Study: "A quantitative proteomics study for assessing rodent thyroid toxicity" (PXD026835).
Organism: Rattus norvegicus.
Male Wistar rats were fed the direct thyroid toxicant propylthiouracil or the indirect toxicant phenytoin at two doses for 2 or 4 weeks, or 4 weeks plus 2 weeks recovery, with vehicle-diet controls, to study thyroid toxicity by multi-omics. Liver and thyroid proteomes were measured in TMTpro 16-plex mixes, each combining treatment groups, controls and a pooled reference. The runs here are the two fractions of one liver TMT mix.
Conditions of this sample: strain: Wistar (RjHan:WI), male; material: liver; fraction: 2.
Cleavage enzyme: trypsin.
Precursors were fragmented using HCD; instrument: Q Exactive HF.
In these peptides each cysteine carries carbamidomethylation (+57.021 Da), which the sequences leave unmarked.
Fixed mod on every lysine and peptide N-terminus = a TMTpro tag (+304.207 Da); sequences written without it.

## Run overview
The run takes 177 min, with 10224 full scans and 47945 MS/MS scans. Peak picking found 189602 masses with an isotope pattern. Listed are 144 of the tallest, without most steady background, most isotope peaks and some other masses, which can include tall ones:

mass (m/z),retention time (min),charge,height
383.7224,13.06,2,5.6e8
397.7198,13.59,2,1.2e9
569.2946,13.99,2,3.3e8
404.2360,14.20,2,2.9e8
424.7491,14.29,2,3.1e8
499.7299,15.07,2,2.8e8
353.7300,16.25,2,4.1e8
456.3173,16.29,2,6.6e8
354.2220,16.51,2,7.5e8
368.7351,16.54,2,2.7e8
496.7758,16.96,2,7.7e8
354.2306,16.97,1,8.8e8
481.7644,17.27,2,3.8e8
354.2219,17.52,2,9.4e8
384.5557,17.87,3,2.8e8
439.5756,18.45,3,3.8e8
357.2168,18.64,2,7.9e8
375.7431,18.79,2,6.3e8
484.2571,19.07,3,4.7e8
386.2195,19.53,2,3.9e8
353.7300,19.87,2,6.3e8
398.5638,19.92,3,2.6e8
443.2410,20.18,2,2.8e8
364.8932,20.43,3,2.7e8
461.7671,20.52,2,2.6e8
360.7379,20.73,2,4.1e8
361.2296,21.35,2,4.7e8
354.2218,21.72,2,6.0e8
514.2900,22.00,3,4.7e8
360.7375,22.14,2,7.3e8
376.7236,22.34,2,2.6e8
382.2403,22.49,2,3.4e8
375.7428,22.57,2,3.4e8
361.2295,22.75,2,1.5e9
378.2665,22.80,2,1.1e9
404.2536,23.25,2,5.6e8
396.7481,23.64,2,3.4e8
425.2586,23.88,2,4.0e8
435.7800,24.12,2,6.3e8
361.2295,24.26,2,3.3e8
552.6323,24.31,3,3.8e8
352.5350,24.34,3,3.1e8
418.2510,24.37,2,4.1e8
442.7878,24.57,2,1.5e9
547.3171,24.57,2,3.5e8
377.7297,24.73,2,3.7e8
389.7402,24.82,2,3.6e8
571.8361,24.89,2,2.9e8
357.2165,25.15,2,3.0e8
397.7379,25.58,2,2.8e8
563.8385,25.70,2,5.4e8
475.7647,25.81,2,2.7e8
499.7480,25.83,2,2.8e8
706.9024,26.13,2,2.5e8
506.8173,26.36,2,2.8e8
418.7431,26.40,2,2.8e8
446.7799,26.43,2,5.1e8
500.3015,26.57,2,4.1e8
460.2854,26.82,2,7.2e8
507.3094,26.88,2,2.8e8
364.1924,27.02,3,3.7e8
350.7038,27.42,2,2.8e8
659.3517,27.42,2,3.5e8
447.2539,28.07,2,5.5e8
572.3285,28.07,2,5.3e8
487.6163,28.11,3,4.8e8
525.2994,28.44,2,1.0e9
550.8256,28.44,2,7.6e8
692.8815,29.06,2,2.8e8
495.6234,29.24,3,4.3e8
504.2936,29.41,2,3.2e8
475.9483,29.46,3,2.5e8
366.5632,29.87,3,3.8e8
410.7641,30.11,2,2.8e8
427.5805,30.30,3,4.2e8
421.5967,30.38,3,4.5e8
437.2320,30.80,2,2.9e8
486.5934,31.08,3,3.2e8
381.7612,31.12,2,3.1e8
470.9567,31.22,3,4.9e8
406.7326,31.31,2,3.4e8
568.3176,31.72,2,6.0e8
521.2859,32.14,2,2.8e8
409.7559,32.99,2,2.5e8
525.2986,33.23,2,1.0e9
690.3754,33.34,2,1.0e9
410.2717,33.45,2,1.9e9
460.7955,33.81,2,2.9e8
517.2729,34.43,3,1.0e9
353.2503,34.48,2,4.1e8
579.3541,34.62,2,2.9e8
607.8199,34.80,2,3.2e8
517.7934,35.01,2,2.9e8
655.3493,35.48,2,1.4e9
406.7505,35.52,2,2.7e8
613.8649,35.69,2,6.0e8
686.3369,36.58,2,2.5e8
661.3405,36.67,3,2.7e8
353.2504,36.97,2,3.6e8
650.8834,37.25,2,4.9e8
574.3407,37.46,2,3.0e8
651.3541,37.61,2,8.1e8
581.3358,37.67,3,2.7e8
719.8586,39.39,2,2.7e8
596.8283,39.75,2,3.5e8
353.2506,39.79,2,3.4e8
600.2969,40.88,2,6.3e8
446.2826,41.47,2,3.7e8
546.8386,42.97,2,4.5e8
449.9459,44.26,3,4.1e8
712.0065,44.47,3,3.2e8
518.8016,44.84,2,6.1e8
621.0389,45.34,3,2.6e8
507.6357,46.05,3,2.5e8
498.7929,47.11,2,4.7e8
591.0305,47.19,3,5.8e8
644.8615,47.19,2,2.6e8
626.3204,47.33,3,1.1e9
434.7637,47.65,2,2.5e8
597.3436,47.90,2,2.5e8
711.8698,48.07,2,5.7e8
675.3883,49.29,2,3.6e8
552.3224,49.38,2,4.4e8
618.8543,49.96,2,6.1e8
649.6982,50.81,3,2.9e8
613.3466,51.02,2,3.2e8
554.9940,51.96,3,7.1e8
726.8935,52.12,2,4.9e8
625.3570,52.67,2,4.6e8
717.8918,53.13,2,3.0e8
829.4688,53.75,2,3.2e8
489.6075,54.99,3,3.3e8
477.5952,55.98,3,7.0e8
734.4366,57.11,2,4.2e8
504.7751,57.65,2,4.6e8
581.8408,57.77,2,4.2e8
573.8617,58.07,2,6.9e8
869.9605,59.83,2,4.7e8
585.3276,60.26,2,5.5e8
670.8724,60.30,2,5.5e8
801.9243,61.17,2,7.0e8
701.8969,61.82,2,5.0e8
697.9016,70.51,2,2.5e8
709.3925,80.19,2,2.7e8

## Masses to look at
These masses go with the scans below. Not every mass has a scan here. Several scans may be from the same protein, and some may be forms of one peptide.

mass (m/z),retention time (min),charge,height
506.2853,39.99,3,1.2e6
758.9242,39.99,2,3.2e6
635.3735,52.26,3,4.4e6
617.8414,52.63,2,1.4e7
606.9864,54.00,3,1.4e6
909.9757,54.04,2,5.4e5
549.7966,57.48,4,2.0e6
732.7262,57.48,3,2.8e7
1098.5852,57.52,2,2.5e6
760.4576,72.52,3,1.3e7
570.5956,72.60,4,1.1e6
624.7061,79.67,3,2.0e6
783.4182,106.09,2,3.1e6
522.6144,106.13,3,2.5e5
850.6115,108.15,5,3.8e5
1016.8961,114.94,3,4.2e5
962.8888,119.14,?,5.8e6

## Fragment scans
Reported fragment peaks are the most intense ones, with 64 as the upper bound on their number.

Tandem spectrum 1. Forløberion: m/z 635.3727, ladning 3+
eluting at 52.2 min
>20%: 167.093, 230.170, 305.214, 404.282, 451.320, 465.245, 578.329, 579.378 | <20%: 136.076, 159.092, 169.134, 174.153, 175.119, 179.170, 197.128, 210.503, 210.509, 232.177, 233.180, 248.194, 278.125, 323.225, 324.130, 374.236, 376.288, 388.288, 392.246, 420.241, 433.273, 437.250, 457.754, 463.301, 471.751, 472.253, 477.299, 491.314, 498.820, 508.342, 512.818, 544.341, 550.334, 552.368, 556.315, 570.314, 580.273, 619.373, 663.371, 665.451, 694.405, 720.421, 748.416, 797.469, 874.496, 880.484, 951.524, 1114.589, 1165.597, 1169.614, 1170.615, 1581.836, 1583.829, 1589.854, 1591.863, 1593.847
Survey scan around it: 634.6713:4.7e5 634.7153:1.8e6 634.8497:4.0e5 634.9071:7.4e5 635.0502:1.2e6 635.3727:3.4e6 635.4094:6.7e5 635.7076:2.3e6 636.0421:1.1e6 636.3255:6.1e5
Explained peaks: 451.32 = y1, 508.34 = y2, 579.38 = y3, 694.41 = y4, 880.48 = y5, 951.52 = y6, 392.25 = b1, 477.30 = b3 2+, 512.82 = b4 2+, 663.37 = b6 2+, 491.31 = y2-NH3, 748.42 = y8-NH3 2+, 159.09 = Imm-W, 305.21 = cleaved tag
Likeliest peptide: SKEAWDAGK (confident)

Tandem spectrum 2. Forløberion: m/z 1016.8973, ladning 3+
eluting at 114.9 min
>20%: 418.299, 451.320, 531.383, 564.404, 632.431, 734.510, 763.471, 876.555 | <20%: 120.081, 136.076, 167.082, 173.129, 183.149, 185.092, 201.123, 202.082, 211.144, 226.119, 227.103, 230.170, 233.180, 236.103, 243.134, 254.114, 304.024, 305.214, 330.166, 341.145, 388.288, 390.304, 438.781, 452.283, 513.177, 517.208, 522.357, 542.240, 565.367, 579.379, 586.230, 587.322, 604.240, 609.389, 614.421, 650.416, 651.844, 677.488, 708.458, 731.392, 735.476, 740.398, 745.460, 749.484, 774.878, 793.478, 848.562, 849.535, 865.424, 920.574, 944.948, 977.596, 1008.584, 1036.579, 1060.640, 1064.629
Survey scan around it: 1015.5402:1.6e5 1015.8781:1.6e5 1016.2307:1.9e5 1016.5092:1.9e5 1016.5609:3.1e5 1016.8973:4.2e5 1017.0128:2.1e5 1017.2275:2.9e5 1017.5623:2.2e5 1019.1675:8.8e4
Explained peaks: 451.32 = y1, 564.40 = y2, 677.49 = y3, 734.51 = y4, 849.54 = y5, 920.57 = y6, 977.60 = y7, 1064.63 = y8, 418.30 = b1, 531.38 = b2, 632.43 = b3, 763.47 = b4, 876.56 = b5, 1060.64 = b7, 614.42 = b3-H2O, 745.46 = b4-H2O, 390.30 = a1, 735.48 = a4, 848.56 = a5, 167.08 = int. PS-H2O, 173.13 = int. SI-CO, 183.15 = int. LP-CO, 185.09 = int. PS, 201.12 = int. SI, 202.08 = int. NS, 211.14 = int. LP, 243.13 = int. IE, 330.17 = int. SIE, 517.21 = int. PSSMN, 604.24 = int. PSSMNS, 136.08 = Imm-Y, 305.21 = cleaved tag
Likeliest peptide: IITMLPSSMNSIEVYSGAN(deam)GILK with an M+1 precursor (fairly confident)

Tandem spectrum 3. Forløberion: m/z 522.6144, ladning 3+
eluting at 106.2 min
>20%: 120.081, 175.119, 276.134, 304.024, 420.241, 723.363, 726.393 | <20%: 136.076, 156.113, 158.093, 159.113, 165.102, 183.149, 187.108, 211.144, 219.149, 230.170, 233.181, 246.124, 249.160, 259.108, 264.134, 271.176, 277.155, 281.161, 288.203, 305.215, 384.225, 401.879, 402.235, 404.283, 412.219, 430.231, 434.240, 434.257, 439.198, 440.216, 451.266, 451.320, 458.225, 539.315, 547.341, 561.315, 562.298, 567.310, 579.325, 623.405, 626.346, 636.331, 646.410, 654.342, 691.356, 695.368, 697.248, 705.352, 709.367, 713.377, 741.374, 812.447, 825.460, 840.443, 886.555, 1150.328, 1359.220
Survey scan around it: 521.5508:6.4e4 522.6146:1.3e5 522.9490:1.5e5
Explained peaks: 175.12 = y1, 288.20 = y2, 451.27 = y3, 579.33 = y4, 726.39 = y5, 825.46 = y6, 420.24 = b1, 567.31 = b2, 654.34 = b3, 741.37 = b4, 840.44 = b5, 158.09 = y1-NH3, 271.18 = y2-NH3, 434.24 = y3-NH3, 561.32 = y4-H2O, 562.30 = y4-NH3, 709.37 = y5-NH3, 636.33 = b3-H2O, 723.36 = b4-H2O, 539.32 = a2, 626.35 = a3, 713.38 = a4, 812.45 = a5, 159.11 = int. SV-CO, 187.11 = int. SV, 249.16 = int. YL-CO, 276.13 = int. FQ, 277.16 = int. YL, 439.20 = int. FQY, 120.08 = Imm-F, 136.08 = Imm-Y, 305.22 = cleaved tag
Likeliest peptide: DFSSVFQYLR (confident)

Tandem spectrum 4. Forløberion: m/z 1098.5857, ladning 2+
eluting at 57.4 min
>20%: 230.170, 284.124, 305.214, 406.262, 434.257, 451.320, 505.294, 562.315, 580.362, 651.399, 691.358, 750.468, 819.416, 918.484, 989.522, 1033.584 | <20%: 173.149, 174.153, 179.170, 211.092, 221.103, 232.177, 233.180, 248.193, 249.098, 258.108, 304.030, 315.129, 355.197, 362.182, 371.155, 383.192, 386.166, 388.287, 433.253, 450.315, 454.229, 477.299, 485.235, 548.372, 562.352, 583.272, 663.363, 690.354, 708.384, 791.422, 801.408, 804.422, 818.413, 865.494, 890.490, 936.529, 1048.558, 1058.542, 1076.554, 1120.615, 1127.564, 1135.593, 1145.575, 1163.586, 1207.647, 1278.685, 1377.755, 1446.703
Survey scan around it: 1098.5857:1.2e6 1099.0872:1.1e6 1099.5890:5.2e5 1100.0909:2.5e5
Explained peaks: 451.32 = y1, 580.36 = y2, 651.40 = y3, 750.47 = y4, 865.49 = y5, 936.53 = y6, 1033.58 = y7, 1120.62 = y8, 1207.65 = y9, 1278.69 = y10, 1377.76 = y11, 434.26 = b1, 505.29 = b2, 562.32 = b3, 691.36 = b4, 819.42 = b5, 918.48 = b6, 989.52 = b7, 1076.55 = b8, 1163.59 = b9, 1446.70 = b12, 562.35 = y2-H2O, 801.41 = b5-H2O, 1058.54 = b8-H2O, 1145.58 = b9-H2O, 406.26 = a1, 477.30 = a2, 663.36 = a4, 791.42 = a5, 890.49 = a6, 1048.56 = a8, 1135.59 = a9, 258.11 = int. EQ, 284.12 = int. PAD, 315.13 = int. GEQ, 371.16 = int. SPAD, 383.19 = int. PADV, 386.17 = int. AGEQ, 454.23 = int. PADVA, 583.27 = int. PADVAE, 305.21 = cleaved tag
Likeliest peptide: EAGEQVASSPADVAEK (confident)

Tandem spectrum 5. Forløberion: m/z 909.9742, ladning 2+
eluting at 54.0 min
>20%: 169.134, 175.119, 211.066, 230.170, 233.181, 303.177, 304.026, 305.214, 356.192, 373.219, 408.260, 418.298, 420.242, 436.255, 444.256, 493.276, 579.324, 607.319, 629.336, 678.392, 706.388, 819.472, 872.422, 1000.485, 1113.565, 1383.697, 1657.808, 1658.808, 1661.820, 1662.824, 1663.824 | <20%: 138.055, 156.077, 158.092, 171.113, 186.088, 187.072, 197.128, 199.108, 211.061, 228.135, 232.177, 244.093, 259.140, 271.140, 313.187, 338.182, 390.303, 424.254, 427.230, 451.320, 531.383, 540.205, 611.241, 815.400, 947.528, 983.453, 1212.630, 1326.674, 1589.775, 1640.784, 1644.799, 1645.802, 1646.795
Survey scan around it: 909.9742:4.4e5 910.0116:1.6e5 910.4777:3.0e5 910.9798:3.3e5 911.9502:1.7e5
Explained peaks: 175.12 = y1, 373.22 = y3, 444.26 = y4, 629.34 = y6, 815.40 = y8, 872.42 = y9, 1000.49 = y10, 1113.57 = y11, 1212.63 = y12, 1326.67 = y13, 1383.70 = y14, 436.26 = b1, 493.28 = b2, 607.32 = b3, 706.39 = b4, 819.47 = b5, 947.53 = b6, 158.09 = y1-NH3, 259.14 = y2-NH3, 356.19 = y3-NH3, 427.23 = y4-NH3, 983.45 = y10-NH3, 408.26 = a1, 579.32 = a3, 678.39 = a4, 171.11 = int. PT-CO, 186.09 = int. QG, 187.07 = int. GE, 199.11 = int. PT, 244.09 = int. GGE, 271.14 = int. GNV, 305.21 = cleaved tag
Likeliest peptide: MGNVIQGGEGQAPTR (confident)

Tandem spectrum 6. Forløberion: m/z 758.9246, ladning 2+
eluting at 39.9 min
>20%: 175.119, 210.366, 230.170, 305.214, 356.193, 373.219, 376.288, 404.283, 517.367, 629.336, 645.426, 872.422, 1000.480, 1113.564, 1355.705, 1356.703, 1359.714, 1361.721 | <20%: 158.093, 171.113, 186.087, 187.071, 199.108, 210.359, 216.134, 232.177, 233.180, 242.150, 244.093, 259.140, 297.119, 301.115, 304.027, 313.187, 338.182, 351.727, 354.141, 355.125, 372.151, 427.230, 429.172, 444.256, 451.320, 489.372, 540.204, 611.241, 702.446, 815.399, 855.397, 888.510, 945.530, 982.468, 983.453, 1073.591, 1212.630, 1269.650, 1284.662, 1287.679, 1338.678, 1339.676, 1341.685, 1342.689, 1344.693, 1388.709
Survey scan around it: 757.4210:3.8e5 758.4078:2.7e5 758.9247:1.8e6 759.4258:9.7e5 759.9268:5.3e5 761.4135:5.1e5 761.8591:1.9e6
Against scan 5, this peptide measures about 302.10 Da lighter. The peaks in common include scan 5's y1, y3, y4, y6, y8, y9, y10 and y11. Moved by the same mass: that scan's b4 to 404.28 (b1 here), b5 to 517.37 (b2 here), b6 to 645.43 (b3 here).
Explained peaks: 175.12 = y1, 373.22 = y3, 444.26 = y4, 629.34 = y6, 815.40 = y8, 872.42 = y9, 1000.48 = y10, 1113.56 = y11, 404.28 = b1, 517.37 = b2, 645.43 = b3, 702.45 = b4, 888.51 = b6, 945.53 = b7, 1073.59 = b8, 158.09 = y1-NH3, 259.14 = y2-NH3, 356.19 = y3-NH3, 427.23 = y4-NH3, 855.40 = y9-NH3, 982.47 = y10-H2O, 983.45 = y10-NH3, 376.29 = a1, 489.37 = a2, 171.11 = int. PT-CO, 186.09 = int. QG, 187.07 = int. GE, 199.11 = int. PT, 242.15 = int. IQ, 244.09 = int. GGE, 301.12 = int. GGEG, 372.15 = int. QGGE, 305.21 = cleaved tag
Likeliest peptide: VIQGGEGQAPTR (confident)

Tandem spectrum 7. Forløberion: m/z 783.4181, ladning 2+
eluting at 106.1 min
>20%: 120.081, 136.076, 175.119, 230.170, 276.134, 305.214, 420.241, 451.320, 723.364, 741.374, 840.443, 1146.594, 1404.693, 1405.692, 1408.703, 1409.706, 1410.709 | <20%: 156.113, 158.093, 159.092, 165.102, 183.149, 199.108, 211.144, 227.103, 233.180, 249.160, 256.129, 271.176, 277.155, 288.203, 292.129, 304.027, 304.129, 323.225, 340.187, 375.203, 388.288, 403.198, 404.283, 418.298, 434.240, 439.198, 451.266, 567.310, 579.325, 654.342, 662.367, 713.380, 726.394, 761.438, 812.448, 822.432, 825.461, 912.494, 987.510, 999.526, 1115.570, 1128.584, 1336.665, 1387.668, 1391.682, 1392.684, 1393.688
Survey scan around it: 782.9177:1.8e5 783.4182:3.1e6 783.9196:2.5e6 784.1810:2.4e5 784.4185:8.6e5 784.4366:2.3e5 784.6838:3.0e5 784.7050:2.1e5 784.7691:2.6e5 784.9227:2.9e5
Same neutral mass as scan 3, in a different charge state and at about the same time. Recurring here: that scan's b4, b5, y1, y2, y3, y4, y5 and y6.
Explained peaks: 175.12 = y1, 288.20 = y2, 451.27 = y3, 579.33 = y4, 726.39 = y5, 825.46 = y6, 912.49 = y7, 999.53 = y8, 1146.59 = y9, 420.24 = b1, 567.31 = b2, 654.34 = b3, 741.37 = b4, 840.44 = b5, 987.51 = b6, 1115.57 = b7, 158.09 = y1-NH3, 271.18 = y2-NH3, 434.24 = y3-NH3, 1128.58 = y9-H2O, 723.36 = b4-H2O, 822.43 = b5-H2O, 713.38 = a4, 812.45 = a5, 249.16 = int. YL-CO, 276.13 = int. FQ, 277.16 = int. YL, 292.13 = int. QY, 375.20 = int. VFQ, 439.20 = int. FQY, 120.08 = Imm-F, 136.08 = Imm-Y, 305.21 = cleaved tag
Likeliest peptide: DFSSVFQYLR (confident)

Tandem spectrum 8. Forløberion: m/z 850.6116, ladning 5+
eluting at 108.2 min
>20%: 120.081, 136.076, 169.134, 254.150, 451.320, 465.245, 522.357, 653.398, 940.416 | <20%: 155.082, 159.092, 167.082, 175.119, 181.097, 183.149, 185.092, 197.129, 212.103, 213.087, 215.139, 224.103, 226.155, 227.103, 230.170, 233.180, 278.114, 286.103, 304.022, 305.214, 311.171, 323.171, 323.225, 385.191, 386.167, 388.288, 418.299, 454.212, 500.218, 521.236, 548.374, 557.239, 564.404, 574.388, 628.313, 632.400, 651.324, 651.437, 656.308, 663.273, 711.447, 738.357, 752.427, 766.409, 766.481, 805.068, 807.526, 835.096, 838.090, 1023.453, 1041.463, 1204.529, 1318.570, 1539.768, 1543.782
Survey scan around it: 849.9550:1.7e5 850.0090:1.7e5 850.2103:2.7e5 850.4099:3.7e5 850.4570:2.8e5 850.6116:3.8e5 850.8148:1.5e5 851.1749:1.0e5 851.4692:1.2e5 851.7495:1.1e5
Explained peaks: 451.32 = y1, 522.36 = y2, 653.40 = y3, 766.48 = y4, 465.25 = b1, 651.32 = b2, 738.36 = b3, 940.42 = b5, 1041.46 = b6, 1204.53 = b7, 1318.57 = b8, 1023.45 = b6-H2O, 155.08 = int. PG, 167.08 = int. PS-H2O, 169.13 = int. PV-CO, 185.09 = int. PS, 197.13 = int. PV, 212.10 = int. NP, 215.14 = int. TL, 254.15 = int. VPG, 278.11 = int. YN, 311.17 = int. NPV, 385.19 = int. PGVM, 386.17 = int. PSSN, 500.22 = int. PGVMD, 557.24 = int. PGVMDG, 663.27 = int. PSSNNY, 120.08 = Imm-F, 136.08 = Imm-Y, 159.09 = Imm-W, 305.21 = cleaved tag
Likeliest peptide: CWSSDTYNPVPGVMDGVPSSNNYQGGFGTTLMAK with an M+3 precursor (fairly confident)

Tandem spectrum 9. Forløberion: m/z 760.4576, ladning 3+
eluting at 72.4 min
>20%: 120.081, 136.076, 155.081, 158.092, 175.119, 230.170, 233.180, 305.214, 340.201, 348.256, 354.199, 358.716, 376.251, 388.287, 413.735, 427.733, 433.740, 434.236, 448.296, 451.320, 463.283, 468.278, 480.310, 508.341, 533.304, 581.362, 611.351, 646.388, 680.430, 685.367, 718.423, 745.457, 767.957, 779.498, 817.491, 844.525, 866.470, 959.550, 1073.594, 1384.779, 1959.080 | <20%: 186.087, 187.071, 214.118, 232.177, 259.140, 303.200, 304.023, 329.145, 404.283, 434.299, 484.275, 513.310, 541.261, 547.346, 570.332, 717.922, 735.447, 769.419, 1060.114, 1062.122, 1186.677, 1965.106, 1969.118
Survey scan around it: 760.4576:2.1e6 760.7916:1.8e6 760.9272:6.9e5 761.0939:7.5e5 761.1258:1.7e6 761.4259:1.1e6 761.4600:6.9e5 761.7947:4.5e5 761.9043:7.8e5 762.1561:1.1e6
Explained peaks: 175.12 = y1, 434.24 = y4, 533.30 = y5, 646.39 = y6, 745.46 = y7, 844.53 = y8, 959.55 = y9, 1073.59 = y10, 1186.68 = y11, 1384.78 = y13, 376.25 = b1, 463.28 = b2, 448.30 = b3 2+, 547.35 = b5 2+, 718.42 = b8 2+, 767.96 = b9 2+, 817.49 = b10 2+, 158.09 = y1-NH3, 259.14 = y2-NH3, 348.26 = a1, 329.15 = int. NDV, 541.26 = int. PTLND, 305.21 = cleaved tag
Likeliest peptide: ASKPTLNDVVIVSATR (confident)

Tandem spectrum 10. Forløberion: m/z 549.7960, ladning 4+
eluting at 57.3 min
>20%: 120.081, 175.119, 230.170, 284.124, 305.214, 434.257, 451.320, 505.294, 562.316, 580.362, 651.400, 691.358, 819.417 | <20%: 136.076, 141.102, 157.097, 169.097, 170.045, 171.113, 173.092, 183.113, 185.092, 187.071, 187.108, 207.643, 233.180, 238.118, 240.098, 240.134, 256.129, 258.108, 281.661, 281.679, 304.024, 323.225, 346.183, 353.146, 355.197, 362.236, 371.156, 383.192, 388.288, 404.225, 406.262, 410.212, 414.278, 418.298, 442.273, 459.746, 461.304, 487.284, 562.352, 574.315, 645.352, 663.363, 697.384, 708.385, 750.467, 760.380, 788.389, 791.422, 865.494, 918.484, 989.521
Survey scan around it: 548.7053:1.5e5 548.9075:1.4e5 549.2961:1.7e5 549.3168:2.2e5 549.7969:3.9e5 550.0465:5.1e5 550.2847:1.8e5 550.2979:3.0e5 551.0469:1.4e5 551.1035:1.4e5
Same neutral mass as scan 4, in a different charge state and at about the same time. Recurring here: that scan's b5, b6, b7, y1, y2, y3, y4 and y5.
Explained peaks: 451.32 = y1, 580.36 = y2, 651.40 = y3, 750.47 = y4, 865.49 = y5, 434.26 = b1, 505.29 = b2, 562.32 = b3, 691.36 = b4, 819.42 = b5, 918.48 = b6, 989.52 = b7, 562.35 = y2-H2O, 281.68 = y2-H2O 2+, 487.28 = b2-H2O, 406.26 = a1, 663.36 = a4, 791.42 = a5, 141.10 = int. PA-CO, 157.10 = int. SP-CO, 169.10 = int. PA, 171.11 = int. VA, 185.09 = int. SP, 187.07 = int. GE, 238.12 = int. SPA-H2O, 240.10 = int. EQ-H2O, 256.13 = int. SPA, 258.11 = int. EQ, 284.12 = int. PAD, 371.16 = int. SPAD, 383.19 = int. PADV, 305.21 = cleaved tag
Likeliest peptide: EAGEQVASSPADVAEK (confident)

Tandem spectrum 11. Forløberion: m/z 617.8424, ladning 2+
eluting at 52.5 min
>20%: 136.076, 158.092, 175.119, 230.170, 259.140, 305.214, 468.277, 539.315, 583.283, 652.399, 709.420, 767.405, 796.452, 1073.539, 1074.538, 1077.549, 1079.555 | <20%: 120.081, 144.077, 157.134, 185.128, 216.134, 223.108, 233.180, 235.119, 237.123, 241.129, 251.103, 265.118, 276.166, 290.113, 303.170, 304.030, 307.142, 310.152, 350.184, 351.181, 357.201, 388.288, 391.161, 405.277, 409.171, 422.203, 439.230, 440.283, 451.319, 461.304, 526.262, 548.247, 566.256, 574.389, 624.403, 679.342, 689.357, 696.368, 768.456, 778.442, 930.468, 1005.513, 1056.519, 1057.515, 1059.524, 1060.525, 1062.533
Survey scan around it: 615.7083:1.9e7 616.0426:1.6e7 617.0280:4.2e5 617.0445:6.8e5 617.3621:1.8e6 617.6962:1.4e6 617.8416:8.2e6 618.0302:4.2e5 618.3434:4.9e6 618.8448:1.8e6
Explained peaks: 175.12 = y1, 276.17 = y2, 439.23 = y3, 526.26 = y4, 583.28 = y5, 696.37 = y6, 767.41 = y7, 468.28 = b1, 539.32 = b2, 652.40 = b3, 709.42 = b4, 796.45 = b5, 158.09 = y1-NH3, 259.14 = y2-NH3, 422.20 = y3-NH3, 566.26 = y5-NH3, 679.34 = y6-NH3, 778.44 = b5-H2O, 440.28 = a1, 624.40 = a3, 768.46 = a5, 157.13 = int. AI-CO, 185.13 = int. AI, 223.11 = int. SY-CO, 237.12 = int. YT-CO, 251.10 = int. SY, 265.12 = int. YT, 409.17 = int. GSYT, 136.08 = Imm-Y, 305.21 = cleaved tag
Likeliest peptide: YAIGSYTR (confident)

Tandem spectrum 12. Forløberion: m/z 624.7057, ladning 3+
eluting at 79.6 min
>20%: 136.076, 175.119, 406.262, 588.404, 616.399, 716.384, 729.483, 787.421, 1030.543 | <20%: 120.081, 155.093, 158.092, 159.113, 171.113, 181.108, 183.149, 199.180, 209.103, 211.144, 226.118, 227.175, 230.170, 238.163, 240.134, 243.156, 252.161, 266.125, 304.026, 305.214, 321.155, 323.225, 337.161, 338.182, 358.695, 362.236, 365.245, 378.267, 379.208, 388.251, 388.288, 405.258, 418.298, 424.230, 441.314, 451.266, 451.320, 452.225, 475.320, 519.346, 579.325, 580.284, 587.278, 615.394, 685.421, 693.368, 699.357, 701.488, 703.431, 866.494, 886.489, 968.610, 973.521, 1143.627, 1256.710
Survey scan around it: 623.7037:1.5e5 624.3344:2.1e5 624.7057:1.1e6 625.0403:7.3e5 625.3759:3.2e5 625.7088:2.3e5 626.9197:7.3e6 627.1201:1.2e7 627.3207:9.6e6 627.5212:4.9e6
Explained peaks: 175.12 = y1, 338.18 = y2, 451.27 = y3, 579.33 = y4, 716.38 = y5, 358.70 = y5 2+, 787.42 = y6, 886.49 = y7, 973.52 = y8, 1030.54 = y9, 1143.63 = y10, 1256.71 = y11, 406.26 = b1, 616.40 = b3, 729.48 = b4, 158.09 = y1-NH3, 321.16 = y2-NH3, 699.36 = y5-NH3, 968.61 = b7-H2O, 378.27 = a1, 475.32 = a2, 588.40 = a3, 701.49 = a4, 171.11 = int. LG, 181.11 = int. AH-CO, 183.15 = int. PI-CO, 199.18 = int. IL-CO, 209.10 = int. AH, 211.14 = int. PI, 227.18 = int. IL, 266.13 = int. HQ, 337.16 = int. AHQ, 379.21 = int. HQI, 136.08 = Imm-Y, 305.21 = cleaved tag
Likeliest peptide: TPILLGSVAHQIYR (confident)

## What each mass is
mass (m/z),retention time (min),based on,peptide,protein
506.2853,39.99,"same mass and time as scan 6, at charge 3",VIQGGEGQAPTR,Acat1
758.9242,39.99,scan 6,VIQGGEGQAPTR,Acat1
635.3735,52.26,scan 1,SKEAWDAGK,Acat1
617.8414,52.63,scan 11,YAIGSYTR,Acat1
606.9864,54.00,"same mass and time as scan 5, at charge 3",MGNVIQGGEGQAPTR,Acat1
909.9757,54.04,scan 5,MGNVIQGGEGQAPTR,Acat1
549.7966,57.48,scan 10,EAGEQVASSPADVAEK,Hibadh
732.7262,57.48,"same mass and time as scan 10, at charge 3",EAGEQVASSPADVAEK,Hibadh
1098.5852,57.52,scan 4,EAGEQVASSPADVAEK,Hibadh
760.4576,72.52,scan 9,ASKPTLNDVVIVSATR,Acat1
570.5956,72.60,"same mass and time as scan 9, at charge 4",ASKPTLNDVVIVSATR,Acat1
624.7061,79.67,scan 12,TPILLGSVAHQIYR,Hibadh
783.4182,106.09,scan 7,DFSSVFQYLR,Hibadh
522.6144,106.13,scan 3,DFSSVFQYLR,Hibadh
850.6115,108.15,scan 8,CWSSDTYNPVPGVMDGVPSSNNYQGGFGTTLMAK with an M+3 precursor,Hibadh
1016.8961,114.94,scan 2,IITMLPSSMNSIEVYSGAN(deam)GILK with an M+1 precursor,Hibadh
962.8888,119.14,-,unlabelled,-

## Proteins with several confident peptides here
- Scans 1, 5, 6, 9 and 11: 5 peptides of Acetyl-CoA acetyltransferase, mitochondrial (Acat1, P17764). These scans cover residues 31-46, 88-102 and 211-227 of its 424 residues.
- Scans 2, 3, 4, 7, 8, 10 and 12: 5 peptides of 3-hydroxyisobutyrate dehydrogenase, mitochondrial (Hibadh, P29266). These scans cover residues 79-94, 98-120, 250-283, 297-310 and 321-330 of its 335 residues.